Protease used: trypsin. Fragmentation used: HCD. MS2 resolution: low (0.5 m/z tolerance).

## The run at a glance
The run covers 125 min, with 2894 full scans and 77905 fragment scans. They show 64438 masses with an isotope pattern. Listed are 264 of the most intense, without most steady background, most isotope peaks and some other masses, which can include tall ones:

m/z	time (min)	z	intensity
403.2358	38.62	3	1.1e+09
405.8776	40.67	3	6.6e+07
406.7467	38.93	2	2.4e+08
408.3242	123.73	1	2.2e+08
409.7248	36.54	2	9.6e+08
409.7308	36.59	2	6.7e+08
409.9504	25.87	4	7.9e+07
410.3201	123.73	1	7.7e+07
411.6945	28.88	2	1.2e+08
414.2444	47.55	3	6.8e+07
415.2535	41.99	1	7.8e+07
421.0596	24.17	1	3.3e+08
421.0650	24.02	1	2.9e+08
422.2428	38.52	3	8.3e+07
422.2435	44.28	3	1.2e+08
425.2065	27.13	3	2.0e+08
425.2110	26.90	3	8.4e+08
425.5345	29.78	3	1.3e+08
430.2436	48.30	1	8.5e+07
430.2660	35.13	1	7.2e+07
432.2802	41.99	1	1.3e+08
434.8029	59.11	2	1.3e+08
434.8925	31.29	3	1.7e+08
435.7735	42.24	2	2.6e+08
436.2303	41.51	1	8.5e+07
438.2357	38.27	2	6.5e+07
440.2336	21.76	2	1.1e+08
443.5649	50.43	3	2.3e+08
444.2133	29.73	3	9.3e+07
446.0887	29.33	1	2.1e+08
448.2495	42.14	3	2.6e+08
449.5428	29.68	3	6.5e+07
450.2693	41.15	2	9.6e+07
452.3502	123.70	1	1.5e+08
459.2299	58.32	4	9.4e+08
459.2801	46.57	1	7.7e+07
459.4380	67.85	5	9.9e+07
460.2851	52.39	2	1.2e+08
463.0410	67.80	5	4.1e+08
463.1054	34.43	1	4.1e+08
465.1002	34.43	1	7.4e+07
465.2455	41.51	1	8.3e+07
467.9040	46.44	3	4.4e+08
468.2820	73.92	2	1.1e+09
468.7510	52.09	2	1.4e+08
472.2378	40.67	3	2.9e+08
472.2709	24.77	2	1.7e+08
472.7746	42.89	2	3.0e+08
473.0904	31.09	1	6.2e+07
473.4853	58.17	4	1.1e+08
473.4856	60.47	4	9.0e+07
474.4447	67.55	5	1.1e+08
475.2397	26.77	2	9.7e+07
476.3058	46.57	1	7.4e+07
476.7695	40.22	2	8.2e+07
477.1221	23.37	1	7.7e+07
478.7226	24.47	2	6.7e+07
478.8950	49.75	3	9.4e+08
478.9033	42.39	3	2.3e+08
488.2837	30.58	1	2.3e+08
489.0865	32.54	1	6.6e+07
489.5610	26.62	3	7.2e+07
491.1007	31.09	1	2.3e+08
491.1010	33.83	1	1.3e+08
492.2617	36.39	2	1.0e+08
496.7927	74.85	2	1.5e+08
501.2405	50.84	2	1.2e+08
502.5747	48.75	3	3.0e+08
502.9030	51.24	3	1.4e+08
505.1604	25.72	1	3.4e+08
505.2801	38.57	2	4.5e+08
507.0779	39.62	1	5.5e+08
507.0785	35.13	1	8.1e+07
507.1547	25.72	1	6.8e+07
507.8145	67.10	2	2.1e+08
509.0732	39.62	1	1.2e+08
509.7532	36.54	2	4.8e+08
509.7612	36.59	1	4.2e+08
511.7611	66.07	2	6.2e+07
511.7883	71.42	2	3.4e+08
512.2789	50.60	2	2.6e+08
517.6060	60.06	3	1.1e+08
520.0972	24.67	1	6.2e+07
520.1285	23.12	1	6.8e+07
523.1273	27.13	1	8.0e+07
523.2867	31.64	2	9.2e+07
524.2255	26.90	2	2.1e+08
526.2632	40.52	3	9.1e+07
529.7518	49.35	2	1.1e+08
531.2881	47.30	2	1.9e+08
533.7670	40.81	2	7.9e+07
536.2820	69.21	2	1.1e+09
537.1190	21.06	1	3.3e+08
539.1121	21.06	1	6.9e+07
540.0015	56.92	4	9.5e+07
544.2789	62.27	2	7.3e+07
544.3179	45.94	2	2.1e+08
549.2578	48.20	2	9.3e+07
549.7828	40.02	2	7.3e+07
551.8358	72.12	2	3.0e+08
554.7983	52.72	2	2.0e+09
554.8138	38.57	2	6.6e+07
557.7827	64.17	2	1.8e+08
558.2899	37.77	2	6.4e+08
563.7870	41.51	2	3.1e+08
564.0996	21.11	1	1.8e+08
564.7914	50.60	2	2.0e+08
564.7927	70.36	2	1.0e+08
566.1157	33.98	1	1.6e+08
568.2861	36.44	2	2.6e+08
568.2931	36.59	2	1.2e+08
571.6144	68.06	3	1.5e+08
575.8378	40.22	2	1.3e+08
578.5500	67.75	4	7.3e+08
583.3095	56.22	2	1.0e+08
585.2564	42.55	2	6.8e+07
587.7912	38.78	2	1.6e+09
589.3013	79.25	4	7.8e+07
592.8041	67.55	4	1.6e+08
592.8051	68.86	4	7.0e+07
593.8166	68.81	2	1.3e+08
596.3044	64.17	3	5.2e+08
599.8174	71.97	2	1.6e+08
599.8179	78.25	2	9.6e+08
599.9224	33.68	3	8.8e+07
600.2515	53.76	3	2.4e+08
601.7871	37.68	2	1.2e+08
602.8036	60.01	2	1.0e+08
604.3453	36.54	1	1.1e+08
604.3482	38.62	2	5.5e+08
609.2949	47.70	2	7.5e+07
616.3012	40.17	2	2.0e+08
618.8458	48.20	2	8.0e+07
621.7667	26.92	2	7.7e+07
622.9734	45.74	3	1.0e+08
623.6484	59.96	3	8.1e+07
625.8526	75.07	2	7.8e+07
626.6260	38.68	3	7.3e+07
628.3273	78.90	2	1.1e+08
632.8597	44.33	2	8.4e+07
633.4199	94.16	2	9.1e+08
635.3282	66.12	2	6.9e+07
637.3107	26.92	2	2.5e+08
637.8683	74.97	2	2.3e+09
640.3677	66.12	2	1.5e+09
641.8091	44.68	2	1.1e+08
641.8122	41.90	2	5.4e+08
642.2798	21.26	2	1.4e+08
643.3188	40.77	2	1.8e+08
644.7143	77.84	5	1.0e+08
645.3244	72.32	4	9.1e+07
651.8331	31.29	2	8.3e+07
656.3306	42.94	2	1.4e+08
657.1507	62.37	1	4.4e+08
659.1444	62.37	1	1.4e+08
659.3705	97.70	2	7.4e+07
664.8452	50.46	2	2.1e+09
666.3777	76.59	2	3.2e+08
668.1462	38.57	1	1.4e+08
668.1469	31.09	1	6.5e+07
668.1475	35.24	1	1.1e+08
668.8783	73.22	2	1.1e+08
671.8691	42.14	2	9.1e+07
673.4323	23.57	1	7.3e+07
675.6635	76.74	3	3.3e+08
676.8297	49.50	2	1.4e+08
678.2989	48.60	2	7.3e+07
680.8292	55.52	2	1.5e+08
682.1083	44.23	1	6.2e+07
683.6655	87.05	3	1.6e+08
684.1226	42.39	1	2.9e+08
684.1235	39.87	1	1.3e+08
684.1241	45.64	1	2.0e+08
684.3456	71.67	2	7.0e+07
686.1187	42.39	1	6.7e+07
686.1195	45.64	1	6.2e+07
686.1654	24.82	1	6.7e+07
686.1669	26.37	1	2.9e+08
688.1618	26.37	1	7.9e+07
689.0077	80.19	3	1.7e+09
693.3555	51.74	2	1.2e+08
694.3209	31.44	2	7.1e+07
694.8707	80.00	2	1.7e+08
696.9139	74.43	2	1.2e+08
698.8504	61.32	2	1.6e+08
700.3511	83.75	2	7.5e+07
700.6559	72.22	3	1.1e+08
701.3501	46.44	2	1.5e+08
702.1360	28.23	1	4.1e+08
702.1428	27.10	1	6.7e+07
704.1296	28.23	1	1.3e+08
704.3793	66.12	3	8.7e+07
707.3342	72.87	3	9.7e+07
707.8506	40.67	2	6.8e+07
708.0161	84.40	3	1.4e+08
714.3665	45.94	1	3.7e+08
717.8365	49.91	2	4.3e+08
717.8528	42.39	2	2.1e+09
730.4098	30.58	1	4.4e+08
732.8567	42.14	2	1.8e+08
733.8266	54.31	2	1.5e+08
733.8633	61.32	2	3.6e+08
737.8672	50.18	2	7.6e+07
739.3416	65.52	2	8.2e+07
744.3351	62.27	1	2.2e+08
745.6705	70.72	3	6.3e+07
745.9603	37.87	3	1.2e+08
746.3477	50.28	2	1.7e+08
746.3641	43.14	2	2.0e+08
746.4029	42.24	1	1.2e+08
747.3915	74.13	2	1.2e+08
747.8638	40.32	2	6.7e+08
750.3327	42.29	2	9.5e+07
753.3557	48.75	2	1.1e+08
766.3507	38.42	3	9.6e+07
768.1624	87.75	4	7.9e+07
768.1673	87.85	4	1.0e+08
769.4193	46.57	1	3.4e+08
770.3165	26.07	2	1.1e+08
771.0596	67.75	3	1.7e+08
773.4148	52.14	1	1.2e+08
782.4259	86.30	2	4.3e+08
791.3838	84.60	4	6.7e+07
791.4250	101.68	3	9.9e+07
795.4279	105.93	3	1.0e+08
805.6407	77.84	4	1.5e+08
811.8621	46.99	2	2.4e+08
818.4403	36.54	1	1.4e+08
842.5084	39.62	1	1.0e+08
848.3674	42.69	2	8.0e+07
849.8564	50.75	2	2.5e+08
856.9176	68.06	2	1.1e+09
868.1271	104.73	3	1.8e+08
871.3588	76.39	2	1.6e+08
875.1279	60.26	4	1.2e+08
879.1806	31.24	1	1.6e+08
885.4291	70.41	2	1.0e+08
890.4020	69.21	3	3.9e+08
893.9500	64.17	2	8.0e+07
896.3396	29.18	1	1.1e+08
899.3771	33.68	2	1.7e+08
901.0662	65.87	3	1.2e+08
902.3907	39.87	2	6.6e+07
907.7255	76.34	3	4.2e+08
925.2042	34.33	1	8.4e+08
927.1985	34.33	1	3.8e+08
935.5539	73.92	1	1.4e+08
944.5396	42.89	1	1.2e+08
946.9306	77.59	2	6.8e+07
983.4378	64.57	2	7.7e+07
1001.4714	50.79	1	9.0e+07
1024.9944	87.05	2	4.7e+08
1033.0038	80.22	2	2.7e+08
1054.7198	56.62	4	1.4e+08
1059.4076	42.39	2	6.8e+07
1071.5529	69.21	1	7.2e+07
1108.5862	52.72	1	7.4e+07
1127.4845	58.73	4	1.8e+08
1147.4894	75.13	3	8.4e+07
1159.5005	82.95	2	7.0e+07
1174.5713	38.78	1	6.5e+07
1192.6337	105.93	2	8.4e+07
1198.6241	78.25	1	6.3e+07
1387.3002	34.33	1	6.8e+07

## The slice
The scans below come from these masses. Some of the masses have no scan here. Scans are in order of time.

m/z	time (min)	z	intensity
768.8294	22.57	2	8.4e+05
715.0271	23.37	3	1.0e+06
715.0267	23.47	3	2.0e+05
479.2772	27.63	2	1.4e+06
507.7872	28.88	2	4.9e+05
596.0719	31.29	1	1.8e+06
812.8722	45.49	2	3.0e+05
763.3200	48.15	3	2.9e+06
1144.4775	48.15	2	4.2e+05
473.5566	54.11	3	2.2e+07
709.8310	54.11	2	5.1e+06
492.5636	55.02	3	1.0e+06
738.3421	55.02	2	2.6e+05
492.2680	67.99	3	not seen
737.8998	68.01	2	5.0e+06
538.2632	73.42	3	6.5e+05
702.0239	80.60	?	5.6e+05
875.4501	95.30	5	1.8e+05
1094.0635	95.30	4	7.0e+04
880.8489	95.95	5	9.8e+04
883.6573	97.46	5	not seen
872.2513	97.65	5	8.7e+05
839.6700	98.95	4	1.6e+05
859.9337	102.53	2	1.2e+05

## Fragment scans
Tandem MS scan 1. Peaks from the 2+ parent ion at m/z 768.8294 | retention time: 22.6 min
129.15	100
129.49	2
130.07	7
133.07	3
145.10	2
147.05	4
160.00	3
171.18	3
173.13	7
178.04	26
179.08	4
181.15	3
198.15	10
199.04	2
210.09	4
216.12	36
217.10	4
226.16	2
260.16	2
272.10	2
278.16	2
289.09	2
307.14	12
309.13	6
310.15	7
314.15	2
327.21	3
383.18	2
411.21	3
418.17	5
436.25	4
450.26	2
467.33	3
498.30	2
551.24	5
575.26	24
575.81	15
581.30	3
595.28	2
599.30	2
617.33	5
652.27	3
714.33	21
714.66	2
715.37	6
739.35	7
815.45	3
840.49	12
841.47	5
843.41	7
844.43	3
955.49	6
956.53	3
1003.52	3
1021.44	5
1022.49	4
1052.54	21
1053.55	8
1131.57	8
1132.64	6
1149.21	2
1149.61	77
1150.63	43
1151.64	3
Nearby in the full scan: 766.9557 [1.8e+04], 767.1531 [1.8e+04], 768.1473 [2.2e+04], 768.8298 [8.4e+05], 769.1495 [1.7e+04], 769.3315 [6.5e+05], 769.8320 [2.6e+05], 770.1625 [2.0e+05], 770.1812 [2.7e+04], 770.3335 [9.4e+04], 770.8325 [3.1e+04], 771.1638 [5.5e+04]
Top candidate: (carb)-ESKPPDTSTDEC(cam)K (prob. 0.60); ESK(carb)PPDTSTDEC(cam)K (prob. 0.20); none of these (prob. 0.20)
Fragment assignments (top candidate): 129.15 y1-18 | 145.10 a1 | 173.13 b1 | 260.16 b2 | 307.14 y2 | 436.25 y3 | 467.33 b4-18 | 551.24 y4 | 575.26 y10^2 | 652.27 y5 | 739.35 y6 | 840.49 y7 | 841.47 y7 iso1 | 955.49 y8 | 956.53 y8 iso1 | 1052.54 y9 | 1053.55 y9 iso1 | 1131.57 y10-18 | 1149.61 y10 | 1150.63 y10 iso1

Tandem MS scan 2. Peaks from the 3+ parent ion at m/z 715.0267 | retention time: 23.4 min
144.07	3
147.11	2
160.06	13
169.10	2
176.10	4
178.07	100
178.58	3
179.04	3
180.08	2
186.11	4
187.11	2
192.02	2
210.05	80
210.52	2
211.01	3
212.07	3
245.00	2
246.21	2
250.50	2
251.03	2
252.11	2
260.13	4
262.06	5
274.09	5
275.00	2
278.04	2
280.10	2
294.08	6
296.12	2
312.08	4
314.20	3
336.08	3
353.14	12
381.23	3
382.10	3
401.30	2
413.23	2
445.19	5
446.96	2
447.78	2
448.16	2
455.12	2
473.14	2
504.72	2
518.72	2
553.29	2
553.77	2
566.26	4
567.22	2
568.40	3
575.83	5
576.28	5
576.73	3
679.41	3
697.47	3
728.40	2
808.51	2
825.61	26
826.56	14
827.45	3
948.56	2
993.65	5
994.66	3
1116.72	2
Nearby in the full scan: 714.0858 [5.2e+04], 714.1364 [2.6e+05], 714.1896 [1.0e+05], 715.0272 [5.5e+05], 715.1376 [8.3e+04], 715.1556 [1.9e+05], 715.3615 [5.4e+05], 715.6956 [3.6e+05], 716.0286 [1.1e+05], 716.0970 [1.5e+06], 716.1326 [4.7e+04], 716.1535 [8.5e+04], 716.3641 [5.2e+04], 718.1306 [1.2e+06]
Top candidate: (cam)-KQQQQSHNNPAPGPEGQLK (prob. 0.35); none of these (prob. 0.65)
Fragment assignments: 147.11 y1 | 186.11 b1 | 260.13 y2 | 296.12 b2-18 | 314.20 b2 | 445.19 y4 | 575.83 b9^2 | 728.40 y7 | 825.61 y8 | 826.56 y8 iso1 | 993.65 y10 | 994.66 y10 iso1

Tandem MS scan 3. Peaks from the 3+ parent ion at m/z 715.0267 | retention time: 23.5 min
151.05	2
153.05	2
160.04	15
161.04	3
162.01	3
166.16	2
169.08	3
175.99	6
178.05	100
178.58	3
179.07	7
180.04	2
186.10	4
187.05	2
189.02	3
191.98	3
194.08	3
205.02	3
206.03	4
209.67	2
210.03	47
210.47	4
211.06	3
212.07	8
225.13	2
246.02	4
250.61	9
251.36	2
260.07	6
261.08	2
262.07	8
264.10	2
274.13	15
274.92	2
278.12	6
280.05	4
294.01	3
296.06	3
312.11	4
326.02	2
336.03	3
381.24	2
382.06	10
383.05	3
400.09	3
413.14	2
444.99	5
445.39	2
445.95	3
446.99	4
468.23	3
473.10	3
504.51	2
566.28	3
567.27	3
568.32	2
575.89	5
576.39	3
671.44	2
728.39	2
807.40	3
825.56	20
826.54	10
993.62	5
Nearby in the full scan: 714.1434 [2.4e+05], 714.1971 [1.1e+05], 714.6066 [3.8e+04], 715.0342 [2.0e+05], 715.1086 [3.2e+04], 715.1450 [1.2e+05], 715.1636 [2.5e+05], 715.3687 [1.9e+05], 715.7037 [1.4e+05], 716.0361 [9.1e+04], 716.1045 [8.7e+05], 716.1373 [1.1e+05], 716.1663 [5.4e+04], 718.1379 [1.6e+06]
Top candidate: (cam)-KQQQQSHNNPAPGPEGQLK (prob. 0.35); none of these (prob. 0.65)
Fragment assignments: 186.10 b1 | 260.07 y2 | 445.39 y4 | 575.89 b9^2 | 728.39 y7 | 807.40 y8-18 | 825.56 y8 | 826.54 y8 iso1 | 993.62 y10

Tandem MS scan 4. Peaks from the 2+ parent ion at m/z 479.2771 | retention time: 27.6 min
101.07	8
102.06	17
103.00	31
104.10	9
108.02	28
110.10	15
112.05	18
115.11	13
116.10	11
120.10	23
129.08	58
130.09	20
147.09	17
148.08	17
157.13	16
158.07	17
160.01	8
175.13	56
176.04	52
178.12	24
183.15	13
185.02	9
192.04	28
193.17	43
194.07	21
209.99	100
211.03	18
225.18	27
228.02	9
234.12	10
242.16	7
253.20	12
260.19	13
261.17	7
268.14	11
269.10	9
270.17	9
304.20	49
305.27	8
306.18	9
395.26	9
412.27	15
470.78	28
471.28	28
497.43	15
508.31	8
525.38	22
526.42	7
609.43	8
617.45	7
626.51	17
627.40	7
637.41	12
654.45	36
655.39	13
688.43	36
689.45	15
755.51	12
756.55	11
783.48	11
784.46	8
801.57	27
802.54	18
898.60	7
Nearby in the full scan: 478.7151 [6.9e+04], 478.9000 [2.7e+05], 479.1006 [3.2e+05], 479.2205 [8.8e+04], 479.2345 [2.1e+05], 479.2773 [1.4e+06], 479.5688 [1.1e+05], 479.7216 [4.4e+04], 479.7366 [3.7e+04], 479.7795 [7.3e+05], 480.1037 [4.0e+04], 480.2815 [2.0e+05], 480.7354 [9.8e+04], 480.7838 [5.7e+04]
Top candidate: RLAALEER (prob. 0.99)
Fragment assignments: 129.08 a1 | 157.13 y1-18 | 175.13 y1 | 242.16 a2 | 253.20 b2-17 | 304.20 y2 | 395.26 b4-17 | 412.27 b4 | 497.43 a5 | 508.31 b5-17 | 525.38 b5 | 526.42 b5 iso1 | 617.45 y5 | 637.41 b6-17 | 654.45 b6 | 655.39 b6 iso1 | 688.43 y6 | 689.45 y6 iso1 | 755.51 a7 | 783.48 b7 | 801.57 y7 | 802.54 y7 iso1

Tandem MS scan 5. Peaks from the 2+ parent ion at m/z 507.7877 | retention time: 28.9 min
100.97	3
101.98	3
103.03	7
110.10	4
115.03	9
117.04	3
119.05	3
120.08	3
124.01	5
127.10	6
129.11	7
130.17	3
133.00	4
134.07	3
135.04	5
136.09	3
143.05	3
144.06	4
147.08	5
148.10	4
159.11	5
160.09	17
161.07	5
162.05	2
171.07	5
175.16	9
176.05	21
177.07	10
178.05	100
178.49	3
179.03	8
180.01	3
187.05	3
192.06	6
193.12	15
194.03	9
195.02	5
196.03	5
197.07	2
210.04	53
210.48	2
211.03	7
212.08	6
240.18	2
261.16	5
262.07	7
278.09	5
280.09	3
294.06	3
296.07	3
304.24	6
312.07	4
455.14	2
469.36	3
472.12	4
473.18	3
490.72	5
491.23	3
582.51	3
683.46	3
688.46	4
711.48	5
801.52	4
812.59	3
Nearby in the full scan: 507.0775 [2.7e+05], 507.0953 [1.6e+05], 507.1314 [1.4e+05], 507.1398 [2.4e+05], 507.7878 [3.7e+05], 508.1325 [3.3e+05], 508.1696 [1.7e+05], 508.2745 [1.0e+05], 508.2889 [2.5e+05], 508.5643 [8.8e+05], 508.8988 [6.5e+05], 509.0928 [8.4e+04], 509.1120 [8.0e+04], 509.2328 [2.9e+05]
Top candidate: GGVIREVER (prob. 0.50); AAALKQQER (prob. 0.10); none of these (prob. 0.40)
Fragment assignments (top candidate): 115.03 b2 | 175.16 y1 | 304.24 y2 | 688.46 y5 | 711.48 b7 | 801.52 y6

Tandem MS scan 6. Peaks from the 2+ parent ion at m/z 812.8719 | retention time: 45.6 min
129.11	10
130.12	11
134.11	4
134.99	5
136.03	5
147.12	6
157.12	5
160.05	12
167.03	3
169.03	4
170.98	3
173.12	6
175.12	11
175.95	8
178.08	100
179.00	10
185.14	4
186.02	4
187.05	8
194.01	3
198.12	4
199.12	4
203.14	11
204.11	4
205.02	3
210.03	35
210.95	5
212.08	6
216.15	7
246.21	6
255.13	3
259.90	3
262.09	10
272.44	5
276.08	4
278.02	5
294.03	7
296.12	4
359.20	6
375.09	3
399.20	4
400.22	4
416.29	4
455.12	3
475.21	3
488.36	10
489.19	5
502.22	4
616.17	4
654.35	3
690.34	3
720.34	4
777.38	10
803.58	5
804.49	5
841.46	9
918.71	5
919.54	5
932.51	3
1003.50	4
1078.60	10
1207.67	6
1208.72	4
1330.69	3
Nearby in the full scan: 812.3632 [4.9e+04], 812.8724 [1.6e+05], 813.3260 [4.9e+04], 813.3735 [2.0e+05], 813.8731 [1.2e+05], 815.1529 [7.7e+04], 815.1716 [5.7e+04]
Top candidate: TTNTEC(cam)DVTDEIVK (prob. 0.99)
Fragment assignments: 129.11 y1-18 | 130.12 y1-17 | 147.12 y1 | 175.12 a2 | 185.14 b2-18 | 203.14 b2 | 246.21 y2 | 359.20 y3 | 400.22 b4-18 | 488.36 y4 | 690.34 b6-17 | 803.58 y7 | 1078.60 y9 | 1207.67 y10 | 1208.72 y10 iso1

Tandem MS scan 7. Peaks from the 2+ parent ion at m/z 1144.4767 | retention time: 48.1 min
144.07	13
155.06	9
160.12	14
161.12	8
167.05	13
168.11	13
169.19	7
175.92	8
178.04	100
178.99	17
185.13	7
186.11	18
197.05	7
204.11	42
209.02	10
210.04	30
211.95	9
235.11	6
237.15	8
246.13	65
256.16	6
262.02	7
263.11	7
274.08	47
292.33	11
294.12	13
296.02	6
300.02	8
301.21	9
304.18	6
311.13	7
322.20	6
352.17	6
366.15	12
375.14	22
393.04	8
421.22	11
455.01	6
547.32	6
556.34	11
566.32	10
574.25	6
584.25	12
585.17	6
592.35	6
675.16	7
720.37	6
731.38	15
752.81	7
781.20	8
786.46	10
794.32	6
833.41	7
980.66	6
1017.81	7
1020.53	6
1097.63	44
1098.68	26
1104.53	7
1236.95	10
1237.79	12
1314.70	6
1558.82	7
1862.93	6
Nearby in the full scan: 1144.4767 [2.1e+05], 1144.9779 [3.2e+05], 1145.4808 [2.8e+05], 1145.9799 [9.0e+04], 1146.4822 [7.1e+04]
Top candidate: C(cam)LTTDEYDGHTTYPSHVYE (prob. 0.90)
Fragment assignments: 246.13 a2 | 256.16 b2-18 | 274.08 b2 | 294.12 y2-17 | 311.13 y2 | 375.14 b3 | 547.32 y4 | 574.25 b5-17 | 720.37 b6 | 731.38 y6

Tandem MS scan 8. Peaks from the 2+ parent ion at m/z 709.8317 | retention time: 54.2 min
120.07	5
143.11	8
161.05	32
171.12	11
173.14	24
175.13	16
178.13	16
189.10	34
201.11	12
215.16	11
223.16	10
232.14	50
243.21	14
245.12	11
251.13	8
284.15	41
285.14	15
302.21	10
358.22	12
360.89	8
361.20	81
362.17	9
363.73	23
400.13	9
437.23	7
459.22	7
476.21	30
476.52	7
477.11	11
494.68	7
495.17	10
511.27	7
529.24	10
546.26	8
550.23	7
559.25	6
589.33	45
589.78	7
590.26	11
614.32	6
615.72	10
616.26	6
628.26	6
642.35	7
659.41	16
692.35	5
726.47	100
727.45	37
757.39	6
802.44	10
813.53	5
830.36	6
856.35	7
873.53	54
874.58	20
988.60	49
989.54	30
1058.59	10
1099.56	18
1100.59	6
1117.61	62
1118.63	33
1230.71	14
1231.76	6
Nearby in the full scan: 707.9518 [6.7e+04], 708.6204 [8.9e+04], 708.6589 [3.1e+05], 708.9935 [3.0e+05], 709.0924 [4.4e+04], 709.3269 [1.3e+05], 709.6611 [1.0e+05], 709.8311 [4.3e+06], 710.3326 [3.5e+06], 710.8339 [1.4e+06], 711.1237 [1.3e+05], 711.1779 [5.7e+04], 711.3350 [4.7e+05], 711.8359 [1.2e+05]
Top candidate: TSLEDFHLDEGR (prob. 0.99)
Fragment assignments: 120.07 immonium F | 161.05 a2 | 171.12 b2-18 | 175.13 y1 | 189.10 b2 | 215.16 y2-17 | 232.14 y2 | 284.15 b3-18 | 302.21 b3 | 361.20 y3 | 362.17 y3 iso1 | 363.73 y6^2 | 437.23 y7^2 | 459.22 y4-17 | 476.21 y4 | 494.68 y8^2 | 529.24 b5-17 | 546.26 b5 | 550.23 y9-18^2 | 559.25 y9^2 | 589.33 y5 | 659.41 y11^2 | 726.47 y6 | 727.45 y6 iso1 | 802.44 a7 | 830.36 b7 | 856.35 y7-17 | 873.53 y7 | 874.58 y7 iso1 | 988.60 y8 | 989.54 y8 iso1 | 1058.59 b9 | 1099.56 y9-18 | 1117.61 y9 | 1118.63 y9 iso1 | 1230.71 y10 | 1231.76 y10 iso1

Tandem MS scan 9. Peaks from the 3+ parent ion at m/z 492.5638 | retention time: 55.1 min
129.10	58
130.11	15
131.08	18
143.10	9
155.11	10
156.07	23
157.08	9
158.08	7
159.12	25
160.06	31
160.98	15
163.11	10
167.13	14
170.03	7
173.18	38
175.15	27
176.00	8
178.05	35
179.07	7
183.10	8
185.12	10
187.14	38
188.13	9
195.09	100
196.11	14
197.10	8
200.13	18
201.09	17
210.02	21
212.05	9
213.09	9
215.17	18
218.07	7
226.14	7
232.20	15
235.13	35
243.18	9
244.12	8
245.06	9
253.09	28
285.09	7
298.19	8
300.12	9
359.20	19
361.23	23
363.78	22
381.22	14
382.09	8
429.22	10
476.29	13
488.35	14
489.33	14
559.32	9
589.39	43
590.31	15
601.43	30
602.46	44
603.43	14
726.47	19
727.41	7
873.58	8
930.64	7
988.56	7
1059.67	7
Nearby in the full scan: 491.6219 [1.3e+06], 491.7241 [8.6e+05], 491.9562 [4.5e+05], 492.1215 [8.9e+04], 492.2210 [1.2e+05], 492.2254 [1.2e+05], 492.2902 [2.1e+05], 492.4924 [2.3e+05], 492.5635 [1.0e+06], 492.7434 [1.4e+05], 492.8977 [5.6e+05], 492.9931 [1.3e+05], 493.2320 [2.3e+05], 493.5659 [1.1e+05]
Relative to scan 8, the neutral mass is about 57.02 Da heavier. The peaks in common include scan 8's y3, y4, y5, y6, y6^2, y7, y8 and y9^2. Moved by the same mass: that scan's b3 to 359.20.
Top candidate: (cam)-TSLEDFHLDEGR (prob. 0.90)
Fragment assignments: 131.08 a1 | 159.12 b1 | 175.15 y1 | 215.17 y2-17 | 218.07 a2 | 232.20 y2 | 243.18 y6^3 | 359.20 b3 | 361.23 y3 | 363.78 y6^2 | 476.29 y4 | 488.35 b4 | 559.32 y9^2 | 589.39 y5 | 590.31 y5 iso1 | 726.47 y6 | 727.41 y6 iso1 | 873.58 y7 | 988.56 y8

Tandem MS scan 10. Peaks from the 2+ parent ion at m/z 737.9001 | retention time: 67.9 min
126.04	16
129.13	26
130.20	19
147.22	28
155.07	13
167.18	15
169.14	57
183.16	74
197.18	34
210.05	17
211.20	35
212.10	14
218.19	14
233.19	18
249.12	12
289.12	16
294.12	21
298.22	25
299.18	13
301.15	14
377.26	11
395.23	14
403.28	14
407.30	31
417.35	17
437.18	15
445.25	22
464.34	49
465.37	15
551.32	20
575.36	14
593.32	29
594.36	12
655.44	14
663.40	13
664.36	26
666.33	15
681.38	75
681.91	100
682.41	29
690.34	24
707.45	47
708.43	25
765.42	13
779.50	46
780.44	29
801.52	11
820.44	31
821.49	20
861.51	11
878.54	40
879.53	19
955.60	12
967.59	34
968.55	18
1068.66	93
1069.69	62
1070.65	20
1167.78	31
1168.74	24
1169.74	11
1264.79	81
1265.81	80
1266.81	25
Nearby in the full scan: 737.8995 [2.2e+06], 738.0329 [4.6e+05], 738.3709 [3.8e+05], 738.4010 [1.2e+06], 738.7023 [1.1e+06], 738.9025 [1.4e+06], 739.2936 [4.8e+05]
Top candidate: IPPVTFINEGPYK (prob. 0.99)
Fragment assignments: 129.13 y1-18 | 147.22 y1 | 183.16 a2 | 211.20 b2 | 407.30 y3 | 464.34 y4 | 465.37 y4 iso1 | 575.36 y5-18 or y10-18^2 | 593.32 y5 | 594.36 y5 iso1 | 655.44 b6 | 681.38 y12^2 | 707.45 y6 | 708.43 y6 iso1 | 820.44 y7 | 821.49 y7 iso1 | 967.59 y8 | 968.55 y8 iso1 | 1068.66 y9 | 1069.69 y9 iso1 | 1167.78 y10 | 1168.74 y10 iso1 | 1264.79 y11 | 1265.81 y11 iso1

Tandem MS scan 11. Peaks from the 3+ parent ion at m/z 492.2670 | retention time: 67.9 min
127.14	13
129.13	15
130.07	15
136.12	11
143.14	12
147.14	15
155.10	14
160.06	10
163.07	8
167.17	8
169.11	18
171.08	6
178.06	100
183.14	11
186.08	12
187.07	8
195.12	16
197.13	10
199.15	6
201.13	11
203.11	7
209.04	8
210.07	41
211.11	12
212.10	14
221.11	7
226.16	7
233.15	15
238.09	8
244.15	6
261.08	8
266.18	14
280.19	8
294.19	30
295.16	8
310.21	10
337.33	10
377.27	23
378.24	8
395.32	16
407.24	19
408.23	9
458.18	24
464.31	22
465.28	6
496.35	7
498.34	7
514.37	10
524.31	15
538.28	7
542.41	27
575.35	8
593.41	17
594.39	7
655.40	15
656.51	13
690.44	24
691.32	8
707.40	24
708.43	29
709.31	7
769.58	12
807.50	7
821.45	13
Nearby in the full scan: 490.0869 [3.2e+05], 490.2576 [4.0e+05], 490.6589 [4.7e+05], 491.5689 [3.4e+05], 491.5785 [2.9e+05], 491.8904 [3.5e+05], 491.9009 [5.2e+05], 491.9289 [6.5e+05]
The same neutral mass as scan 10, at another charge and at about the same time. Shared peaks include that scan's b6, y1, y3, y4, y5 and y6.
Top candidate: IPPVTFINEGPYK (prob. 0.90)
Fragment assignments: 129.13 y1-18 | 130.07 y1-17 | 136.12 immonium Y | 147.14 y1 | 183.14 a2 | 280.19 a3 | 310.21 y2 | 407.24 y3 | 464.31 y4 | 465.28 y4 iso1 | 593.41 y5 | 594.39 y5 iso1 | 655.40 b6 | 707.40 y6

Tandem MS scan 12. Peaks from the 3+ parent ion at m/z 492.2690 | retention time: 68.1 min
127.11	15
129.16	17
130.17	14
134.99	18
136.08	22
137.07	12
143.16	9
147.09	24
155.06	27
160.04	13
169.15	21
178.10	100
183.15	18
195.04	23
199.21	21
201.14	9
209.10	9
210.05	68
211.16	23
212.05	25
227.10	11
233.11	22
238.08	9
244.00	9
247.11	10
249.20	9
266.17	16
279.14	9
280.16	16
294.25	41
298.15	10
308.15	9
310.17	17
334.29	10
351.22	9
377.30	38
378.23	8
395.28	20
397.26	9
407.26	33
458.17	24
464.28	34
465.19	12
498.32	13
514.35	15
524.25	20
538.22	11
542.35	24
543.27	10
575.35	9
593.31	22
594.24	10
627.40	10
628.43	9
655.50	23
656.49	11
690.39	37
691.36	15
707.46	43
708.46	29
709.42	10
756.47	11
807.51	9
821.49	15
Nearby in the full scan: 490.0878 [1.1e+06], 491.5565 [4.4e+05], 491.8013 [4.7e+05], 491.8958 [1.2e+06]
The same neutral mass as scan 10, at another charge and at about the same time. Recurring here: that scan's b6, y1, y4, y5 and y6.
Top candidate: IPPVTFINEGPYK (prob. 0.99)
Fragment assignments: 129.16 y1-18 | 136.08 immonium Y | 147.09 y1 | 183.15 a2 | 308.15 b3 | 310.17 y2 | 407.26 y3 or b4 | 464.28 y4 | 465.19 y4 iso1 | 593.31 y5 | 594.24 y5 iso1 | 655.50 b6 | 656.49 b6 iso1 | 707.46 y6

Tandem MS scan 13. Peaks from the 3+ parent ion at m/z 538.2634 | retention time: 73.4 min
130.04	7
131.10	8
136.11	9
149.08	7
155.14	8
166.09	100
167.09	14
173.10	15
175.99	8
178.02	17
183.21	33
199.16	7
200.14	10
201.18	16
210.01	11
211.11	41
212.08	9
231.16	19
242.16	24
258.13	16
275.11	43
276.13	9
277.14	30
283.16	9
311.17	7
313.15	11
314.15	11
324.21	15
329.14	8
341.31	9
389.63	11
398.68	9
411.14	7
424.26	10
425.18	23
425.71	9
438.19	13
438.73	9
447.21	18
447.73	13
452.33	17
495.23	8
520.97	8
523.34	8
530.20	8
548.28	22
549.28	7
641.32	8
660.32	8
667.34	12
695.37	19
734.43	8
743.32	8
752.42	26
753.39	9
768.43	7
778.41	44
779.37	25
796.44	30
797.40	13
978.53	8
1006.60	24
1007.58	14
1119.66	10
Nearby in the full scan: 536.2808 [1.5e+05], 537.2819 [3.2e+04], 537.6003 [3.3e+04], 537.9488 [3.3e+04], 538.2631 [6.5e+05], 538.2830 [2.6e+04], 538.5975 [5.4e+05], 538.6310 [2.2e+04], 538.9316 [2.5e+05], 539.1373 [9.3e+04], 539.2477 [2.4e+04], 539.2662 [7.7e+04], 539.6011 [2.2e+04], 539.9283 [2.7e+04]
Top candidate: HHGSEFTPLLQAEF (prob. 0.99)
Fragment assignments: 166.09 y1 | 275.11 b2 | 277.14 y2-18 | 314.15 b3-18 | 398.68 b7^2 | 447.21 b8^2 | 530.20 b5-18 | 548.28 b5 | 549.28 b5 iso1 | 660.32 b12^2 | 667.34 a6 | 695.37 b6 | 778.41 b7-18 | 779.37 b7-18 iso1 | 796.44 b7 | 797.40 b7 iso1 | 1006.60 b9 | 1007.58 b9 iso1 | 1119.66 b10

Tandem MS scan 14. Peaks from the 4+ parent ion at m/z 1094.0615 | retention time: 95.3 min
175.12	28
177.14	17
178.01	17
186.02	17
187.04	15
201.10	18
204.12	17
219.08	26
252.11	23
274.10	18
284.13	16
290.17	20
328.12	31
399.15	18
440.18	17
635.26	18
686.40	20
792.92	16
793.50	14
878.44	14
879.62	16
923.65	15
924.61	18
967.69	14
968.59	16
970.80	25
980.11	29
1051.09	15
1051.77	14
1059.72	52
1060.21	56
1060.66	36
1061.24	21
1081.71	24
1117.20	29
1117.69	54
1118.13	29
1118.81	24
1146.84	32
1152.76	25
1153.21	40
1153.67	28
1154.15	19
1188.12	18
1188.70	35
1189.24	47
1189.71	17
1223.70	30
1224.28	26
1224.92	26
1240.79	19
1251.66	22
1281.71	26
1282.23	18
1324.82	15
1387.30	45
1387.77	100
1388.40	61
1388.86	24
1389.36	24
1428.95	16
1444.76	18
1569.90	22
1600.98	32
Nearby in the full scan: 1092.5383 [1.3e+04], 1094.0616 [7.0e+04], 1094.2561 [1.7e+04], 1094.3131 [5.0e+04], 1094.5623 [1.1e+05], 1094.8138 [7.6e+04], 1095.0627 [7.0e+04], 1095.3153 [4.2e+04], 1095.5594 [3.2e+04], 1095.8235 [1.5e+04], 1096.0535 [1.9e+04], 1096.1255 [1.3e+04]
Top candidate: AM(ox)AVLTDHPYASLTLPDDAAADC(cam)LFLRPGQPGLPPFLLHR (prob. 0.90)
Fragment assignments: 175.12 y1 | 201.10 b2-18 | 219.08 b2 | 290.17 b3 | 879.62 y7 | 1059.72 y18^2 | 1117.20 y19^2 | 1146.84 y10 | 1152.76 y20^2 | 1188.12 y21^2 | 1223.70 y22^2 | 1387.30 y25^2 | 1428.95 y13 | 1600.98 b15

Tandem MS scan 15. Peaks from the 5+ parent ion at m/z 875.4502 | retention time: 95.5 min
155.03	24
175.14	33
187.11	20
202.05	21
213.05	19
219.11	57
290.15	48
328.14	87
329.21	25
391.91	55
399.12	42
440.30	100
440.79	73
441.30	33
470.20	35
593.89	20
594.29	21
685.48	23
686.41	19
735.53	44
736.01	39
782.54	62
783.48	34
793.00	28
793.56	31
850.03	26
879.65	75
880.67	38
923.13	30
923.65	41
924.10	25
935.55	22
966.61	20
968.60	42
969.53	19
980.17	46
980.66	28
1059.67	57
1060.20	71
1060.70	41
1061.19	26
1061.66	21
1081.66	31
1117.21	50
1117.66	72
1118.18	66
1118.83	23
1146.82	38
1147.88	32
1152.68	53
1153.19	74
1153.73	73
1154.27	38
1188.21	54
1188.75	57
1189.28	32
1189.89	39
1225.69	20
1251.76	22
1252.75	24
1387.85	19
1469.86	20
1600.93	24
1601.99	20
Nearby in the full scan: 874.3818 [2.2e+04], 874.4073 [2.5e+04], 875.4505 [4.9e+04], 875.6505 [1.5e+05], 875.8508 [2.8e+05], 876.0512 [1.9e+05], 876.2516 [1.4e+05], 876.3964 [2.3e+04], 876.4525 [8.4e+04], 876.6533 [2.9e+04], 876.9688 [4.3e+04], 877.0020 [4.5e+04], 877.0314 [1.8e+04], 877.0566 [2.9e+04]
Same neutral mass as scan 14, at another charge and at about the same time. Shared peaks include scan 14's b15, y1, y7, y10, y18^2, y19^2, y20^2 and y21^2.
Top candidate: AM(ox)AVLTDHPYASLTLPDDAAADC(cam)LFLRPGQPGLPPFLLHR (prob. 0.90)
Fragment assignments: 175.14 y1 | 213.05 y3^2 | 219.11 b2 | 290.15 b3 | 391.91 y6^2 | 440.30 y7^2 | 593.89 b11^2 | 685.48 y5 | 782.54 y6 | 783.48 y6 iso1 | 879.65 y7 | 880.67 y7 iso1 | 923.13 y16^2 | 1059.67 y18^2 | 1117.21 y19^2 | 1146.82 y10 | 1147.88 y10 iso1 | 1152.68 y20^2 | 1188.21 y21^2 | 1469.86 b14-18 | 1600.93 b15 | 1601.99 b15 iso1

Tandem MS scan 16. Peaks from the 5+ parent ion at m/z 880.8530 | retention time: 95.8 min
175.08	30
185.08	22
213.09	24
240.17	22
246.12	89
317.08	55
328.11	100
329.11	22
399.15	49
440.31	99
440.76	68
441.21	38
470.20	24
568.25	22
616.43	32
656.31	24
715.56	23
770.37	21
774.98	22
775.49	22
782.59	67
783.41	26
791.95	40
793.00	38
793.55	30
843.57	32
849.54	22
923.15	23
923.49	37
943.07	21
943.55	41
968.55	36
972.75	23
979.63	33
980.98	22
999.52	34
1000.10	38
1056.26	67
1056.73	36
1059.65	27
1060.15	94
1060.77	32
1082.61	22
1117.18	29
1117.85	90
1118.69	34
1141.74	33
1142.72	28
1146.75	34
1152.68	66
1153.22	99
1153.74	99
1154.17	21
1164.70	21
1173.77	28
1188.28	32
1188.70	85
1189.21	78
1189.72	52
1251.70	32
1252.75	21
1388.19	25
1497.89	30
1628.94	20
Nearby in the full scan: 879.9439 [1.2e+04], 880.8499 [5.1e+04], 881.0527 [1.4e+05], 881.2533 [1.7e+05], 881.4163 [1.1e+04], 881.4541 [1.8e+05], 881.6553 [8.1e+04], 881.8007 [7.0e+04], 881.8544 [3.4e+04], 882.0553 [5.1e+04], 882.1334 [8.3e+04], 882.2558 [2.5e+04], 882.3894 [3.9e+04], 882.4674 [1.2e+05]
Top candidate: (carb)-AMAVLTDHPYASLTLPDDAAADC(cam)LFLRPGQPGLPPFLLHR (prob. 0.35); none of these (prob. 0.65)
Fragment assignments: 175.08 y1 | 213.09 y3^2 | 246.12 b2 | 317.08 b3 | 440.31 y7^2 | 782.59 y6 | 783.41 y6 iso1 | 849.54 y15^2 | 923.15 y16^2 | 979.63 b9 or y17^2 | 1059.65 y18^2 | 1117.18 y19^2 | 1146.75 y10 | 1152.68 y20^2 | 1173.77 y32^3 | 1188.28 y21^2

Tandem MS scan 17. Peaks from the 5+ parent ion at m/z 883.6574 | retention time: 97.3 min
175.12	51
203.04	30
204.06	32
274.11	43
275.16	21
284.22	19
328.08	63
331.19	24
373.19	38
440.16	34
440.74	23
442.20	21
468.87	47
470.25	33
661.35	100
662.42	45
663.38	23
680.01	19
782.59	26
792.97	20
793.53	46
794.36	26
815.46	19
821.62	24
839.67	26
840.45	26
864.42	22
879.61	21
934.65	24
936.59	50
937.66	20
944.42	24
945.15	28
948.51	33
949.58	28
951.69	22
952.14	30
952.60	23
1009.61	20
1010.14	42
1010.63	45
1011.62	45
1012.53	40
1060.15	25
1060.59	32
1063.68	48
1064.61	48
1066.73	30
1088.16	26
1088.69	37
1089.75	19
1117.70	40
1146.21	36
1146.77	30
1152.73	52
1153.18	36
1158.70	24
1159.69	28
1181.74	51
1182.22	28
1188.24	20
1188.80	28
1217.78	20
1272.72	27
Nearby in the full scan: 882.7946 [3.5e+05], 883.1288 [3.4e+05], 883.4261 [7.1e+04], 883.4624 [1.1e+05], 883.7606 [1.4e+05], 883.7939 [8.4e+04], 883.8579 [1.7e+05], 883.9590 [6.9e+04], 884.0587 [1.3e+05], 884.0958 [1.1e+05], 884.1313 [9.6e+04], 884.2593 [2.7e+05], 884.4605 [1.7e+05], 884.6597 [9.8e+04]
Top candidate: not identified

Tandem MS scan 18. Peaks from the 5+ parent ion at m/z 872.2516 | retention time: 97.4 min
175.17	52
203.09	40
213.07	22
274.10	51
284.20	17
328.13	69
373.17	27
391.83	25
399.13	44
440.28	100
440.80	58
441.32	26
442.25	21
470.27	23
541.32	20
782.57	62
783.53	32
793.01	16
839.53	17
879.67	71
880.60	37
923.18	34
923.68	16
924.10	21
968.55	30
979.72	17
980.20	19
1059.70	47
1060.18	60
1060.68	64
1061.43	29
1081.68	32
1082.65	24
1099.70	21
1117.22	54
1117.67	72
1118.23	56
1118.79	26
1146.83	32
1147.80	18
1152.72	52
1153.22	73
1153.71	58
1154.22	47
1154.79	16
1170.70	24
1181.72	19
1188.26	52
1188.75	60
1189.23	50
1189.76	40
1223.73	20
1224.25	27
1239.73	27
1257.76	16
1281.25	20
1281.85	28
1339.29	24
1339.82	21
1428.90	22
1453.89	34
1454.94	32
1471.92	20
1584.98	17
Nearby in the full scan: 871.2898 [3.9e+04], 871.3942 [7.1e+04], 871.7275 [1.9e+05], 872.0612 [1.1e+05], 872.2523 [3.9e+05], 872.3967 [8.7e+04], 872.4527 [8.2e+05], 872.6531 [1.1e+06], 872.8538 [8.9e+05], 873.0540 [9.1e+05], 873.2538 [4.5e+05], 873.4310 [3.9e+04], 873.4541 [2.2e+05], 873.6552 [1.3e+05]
Compared with scan 15, the neutral mass is about 15.99 Da lighter. Recurring here: scan 15's y7, y7^2, y10, y16^2, y18^2, y19^2, y20^2 and y21^2. Shifted by that mass: scan 15's b2 to 203.09, b3 to 274.10.
Top candidate: AMAVLTDHPYASLTLPDDAAADC(cam)LFLRPGQPGLPPFLLHR (prob. 0.99)
Fragment assignments: 175.17 y1 | 203.09 b2 | 213.07 y3^2 | 274.10 b3 | 373.17 b4 | 391.83 y6^2 | 440.28 y7^2 | 782.57 y6 | 783.53 y6 iso1 | 793.01 b15^2 or y14^2 | 839.53 b8 | 879.67 y7 | 880.60 y7 iso1 | 923.18 y16^2 | 979.72 y17^2 | 1059.70 y18^2 | 1099.70 b10 | 1117.22 y19^2 | 1146.83 y10 | 1147.80 y10 iso1 | 1152.72 y20^2 | 1170.70 b11 | 1188.26 y21^2 | 1223.73 y22^2 | 1239.73 b12-18 | 1281.25 y23^2 | 1428.90 y13 | 1471.92 b14 | 1584.98 y14

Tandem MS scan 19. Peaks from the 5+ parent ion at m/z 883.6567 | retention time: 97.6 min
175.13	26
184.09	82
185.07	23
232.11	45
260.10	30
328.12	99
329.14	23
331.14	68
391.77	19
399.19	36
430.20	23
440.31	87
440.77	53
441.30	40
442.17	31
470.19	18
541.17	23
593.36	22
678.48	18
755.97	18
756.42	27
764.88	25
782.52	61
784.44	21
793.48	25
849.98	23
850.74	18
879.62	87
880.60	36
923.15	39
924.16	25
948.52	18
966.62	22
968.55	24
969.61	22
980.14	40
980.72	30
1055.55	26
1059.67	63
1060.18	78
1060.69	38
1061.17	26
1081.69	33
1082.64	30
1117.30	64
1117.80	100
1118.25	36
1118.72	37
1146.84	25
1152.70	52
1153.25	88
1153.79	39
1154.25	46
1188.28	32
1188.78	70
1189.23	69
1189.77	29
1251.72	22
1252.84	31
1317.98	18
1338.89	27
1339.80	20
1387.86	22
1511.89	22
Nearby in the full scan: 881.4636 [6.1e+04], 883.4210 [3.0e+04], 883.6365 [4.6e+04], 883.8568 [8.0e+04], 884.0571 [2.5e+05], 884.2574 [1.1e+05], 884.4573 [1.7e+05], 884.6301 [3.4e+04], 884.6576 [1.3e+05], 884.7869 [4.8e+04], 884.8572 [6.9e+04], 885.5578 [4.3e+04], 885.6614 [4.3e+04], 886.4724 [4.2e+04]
Top candidate: (cam)-AMAVLTDHPYASLTLPDDAAADC(cam)LFLRPGQPGLPPFLLHR (prob. 0.35); none of these (prob. 0.65)
Fragment assignments: 175.13 y1 | 232.11 a2 | 260.10 b2 | 331.14 b3 | 391.77 y6^2 | 430.20 b4 | 440.31 y7^2 | 764.88 b14^2 | 782.52 y6 | 879.62 y7 | 880.60 y7 iso1 | 923.15 y16^2 | 1059.67 y18^2 | 1117.30 y19^2 | 1146.84 y10 | 1152.70 y20^2 | 1188.28 y21^2 | 1338.89 y24^2

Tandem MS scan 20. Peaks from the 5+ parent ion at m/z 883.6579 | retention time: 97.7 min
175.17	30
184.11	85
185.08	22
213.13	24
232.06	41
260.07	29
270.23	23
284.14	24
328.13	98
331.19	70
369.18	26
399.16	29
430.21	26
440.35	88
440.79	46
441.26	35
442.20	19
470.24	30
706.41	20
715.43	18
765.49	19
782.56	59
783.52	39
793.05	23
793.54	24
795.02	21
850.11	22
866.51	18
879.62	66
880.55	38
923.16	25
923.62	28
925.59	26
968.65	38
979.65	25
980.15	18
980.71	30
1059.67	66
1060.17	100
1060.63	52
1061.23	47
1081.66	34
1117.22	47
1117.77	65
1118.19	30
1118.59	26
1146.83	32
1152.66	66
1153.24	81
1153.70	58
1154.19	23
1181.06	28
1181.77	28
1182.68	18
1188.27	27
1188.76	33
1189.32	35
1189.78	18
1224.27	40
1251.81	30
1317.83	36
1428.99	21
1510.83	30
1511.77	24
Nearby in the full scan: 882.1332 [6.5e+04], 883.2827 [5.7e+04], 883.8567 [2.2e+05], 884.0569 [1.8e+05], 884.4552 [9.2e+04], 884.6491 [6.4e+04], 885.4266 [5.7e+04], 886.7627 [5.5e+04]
Top candidate: (cam)-AMAVLTDHPYASLTLPDDAAADC(cam)LFLRPGQPGLPPFLLHR (prob. 0.35); none of these (prob. 0.65)
Fragment assignments: 175.17 y1 | 213.13 y3^2 | 232.06 a2 | 260.07 b2 | 331.19 b3 | 430.21 b4 | 440.35 y7^2 | 782.56 y6 | 783.52 y6 iso1 | 879.62 y7 | 880.55 y7 iso1 | 923.16 y16^2 | 925.59 y25^3 | 979.65 y17^2 | 1059.67 y18^2 | 1117.22 y19^2 | 1146.83 y10 | 1152.66 y20^2 | 1188.27 y21^2 | 1428.99 y13 | 1510.83 b14-18 | 1511.77 b14-18 iso1

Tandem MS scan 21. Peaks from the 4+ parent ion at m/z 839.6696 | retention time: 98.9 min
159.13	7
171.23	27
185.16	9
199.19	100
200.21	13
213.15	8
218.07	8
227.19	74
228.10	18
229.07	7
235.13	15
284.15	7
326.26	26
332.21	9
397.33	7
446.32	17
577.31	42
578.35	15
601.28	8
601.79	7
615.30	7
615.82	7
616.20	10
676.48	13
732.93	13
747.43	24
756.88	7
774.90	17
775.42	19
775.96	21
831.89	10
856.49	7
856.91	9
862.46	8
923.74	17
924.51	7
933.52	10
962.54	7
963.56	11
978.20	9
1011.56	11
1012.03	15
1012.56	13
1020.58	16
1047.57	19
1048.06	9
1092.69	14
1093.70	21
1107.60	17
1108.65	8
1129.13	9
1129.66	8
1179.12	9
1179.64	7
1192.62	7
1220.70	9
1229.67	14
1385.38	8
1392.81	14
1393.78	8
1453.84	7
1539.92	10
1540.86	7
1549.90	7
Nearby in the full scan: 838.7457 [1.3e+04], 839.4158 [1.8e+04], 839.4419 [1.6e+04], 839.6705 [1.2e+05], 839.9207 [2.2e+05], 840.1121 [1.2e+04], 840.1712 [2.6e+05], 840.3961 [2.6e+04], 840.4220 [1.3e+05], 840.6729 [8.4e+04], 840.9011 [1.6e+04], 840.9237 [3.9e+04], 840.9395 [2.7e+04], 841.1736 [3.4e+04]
Top candidate: LLVVYPWTQRFFEHFGDLSSADAVMNNAK (prob. 0.99)
Fragment assignments: 159.13 immonium W | 199.19 a2 | 227.19 b2 | 326.26 b3 | 332.21 y3 | 397.33 a4 | 446.32 y4 | 577.31 y5 | 578.35 y5 iso1 | 676.48 y6 | 747.43 y7 | 775.96 b12^2 | 862.46 y8 | 923.74 y24^3 | 933.52 y9 | 978.20 y25^3 | 1020.58 y10 | 1107.60 y11 | 1108.65 y11 iso1 | 1192.62 y21^2 | 1220.70 y12 | 1392.81 y14 | 1393.78 y14 iso1 | 1539.92 y15 | 1540.86 y15 iso1

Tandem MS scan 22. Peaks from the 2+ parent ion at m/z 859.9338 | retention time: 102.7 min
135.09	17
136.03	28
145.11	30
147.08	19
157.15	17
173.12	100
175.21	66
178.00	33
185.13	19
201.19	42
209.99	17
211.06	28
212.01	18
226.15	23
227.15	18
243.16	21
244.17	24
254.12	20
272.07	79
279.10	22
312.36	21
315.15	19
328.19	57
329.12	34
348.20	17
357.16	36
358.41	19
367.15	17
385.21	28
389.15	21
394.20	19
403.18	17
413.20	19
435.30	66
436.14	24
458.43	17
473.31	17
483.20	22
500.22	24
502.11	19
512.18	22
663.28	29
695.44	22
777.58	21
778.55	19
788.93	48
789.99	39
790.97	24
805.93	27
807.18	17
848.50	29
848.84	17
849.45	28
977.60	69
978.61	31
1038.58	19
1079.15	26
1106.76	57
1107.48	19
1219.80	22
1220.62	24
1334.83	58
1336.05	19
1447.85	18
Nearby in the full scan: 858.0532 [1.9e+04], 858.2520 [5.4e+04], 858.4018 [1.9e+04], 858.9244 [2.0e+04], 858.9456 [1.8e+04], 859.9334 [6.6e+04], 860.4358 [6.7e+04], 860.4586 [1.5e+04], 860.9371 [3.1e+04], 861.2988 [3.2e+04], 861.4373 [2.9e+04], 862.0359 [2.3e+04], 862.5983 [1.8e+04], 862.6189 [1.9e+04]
Top candidate: (carb)-EVLDLEEANLDLFR (prob. 0.70); none of these (prob. 0.30)
Fragment assignments: 145.11 a1 | 157.15 y1-18 | 173.12 b1 | 175.21 y1 | 244.17 a2 | 254.12 b2-18 | 272.07 b2 | 357.16 a3 | 367.15 b3-18 | 385.21 b3 | 435.30 y3 | 436.14 y3 iso1 | 500.22 b4 | 663.28 y5 | 777.58 y6 | 848.50 y7 | 977.60 y8 | 978.61 y8 iso1 | 1038.58 b9-18 | 1106.76 y9 | 1219.80 y10 | 1334.83 y11 | 1447.85 y12

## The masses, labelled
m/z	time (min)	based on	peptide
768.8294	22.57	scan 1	(carb)-ESKPPDTSTDEC(cam)K (site uncertain)
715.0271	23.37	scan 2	(cam)-KQQQQSHNNPAPGPEGQLK (only a guess)
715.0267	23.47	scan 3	(cam)-KQQQQSHNNPAPGPEGQLK (only a guess)
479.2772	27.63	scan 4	RLAALEER
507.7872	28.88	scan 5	GGVIREVER (uncertain)
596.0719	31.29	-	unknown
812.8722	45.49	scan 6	TTNTEC(cam)DVTDEIVK
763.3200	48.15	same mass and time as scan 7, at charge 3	C(cam)LTTDEYDGHTTYPSHVYE
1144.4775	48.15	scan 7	C(cam)LTTDEYDGHTTYPSHVYE
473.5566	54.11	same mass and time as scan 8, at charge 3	TSLEDFHLDEGR
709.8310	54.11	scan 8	TSLEDFHLDEGR
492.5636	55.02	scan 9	(cam)-TSLEDFHLDEGR
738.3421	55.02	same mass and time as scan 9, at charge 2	(cam)-TSLEDFHLDEGR
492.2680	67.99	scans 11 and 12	IPPVTFINEGPYK
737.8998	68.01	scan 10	IPPVTFINEGPYK
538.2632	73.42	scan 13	HHGSEFTPLLQAEF
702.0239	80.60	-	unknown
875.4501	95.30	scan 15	AM(ox)AVLTDHPYASLTLPDDAAADC(cam)LFLRPGQPGLPPFLLHR
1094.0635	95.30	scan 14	AM(ox)AVLTDHPYASLTLPDDAAADC(cam)LFLRPGQPGLPPFLLHR
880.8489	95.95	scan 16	(carb)-AMAVLTDHPYASLTLPDDAAADC(cam)LFLRPGQPGLPPFLLHR (only a guess)
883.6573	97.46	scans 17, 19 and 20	(cam)-AMAVLTDHPYASLTLPDDAAADC(cam)LFLRPGQPGLPPFLLHR (only a guess)
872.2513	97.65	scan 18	AMAVLTDHPYASLTLPDDAAADC(cam)LFLRPGQPGLPPFLLHR
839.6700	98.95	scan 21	LLVVYPWTQRFFEHFGDLSSADAVMNNAK
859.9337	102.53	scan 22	(carb)-EVLDLEEANLDLFR (uncertain)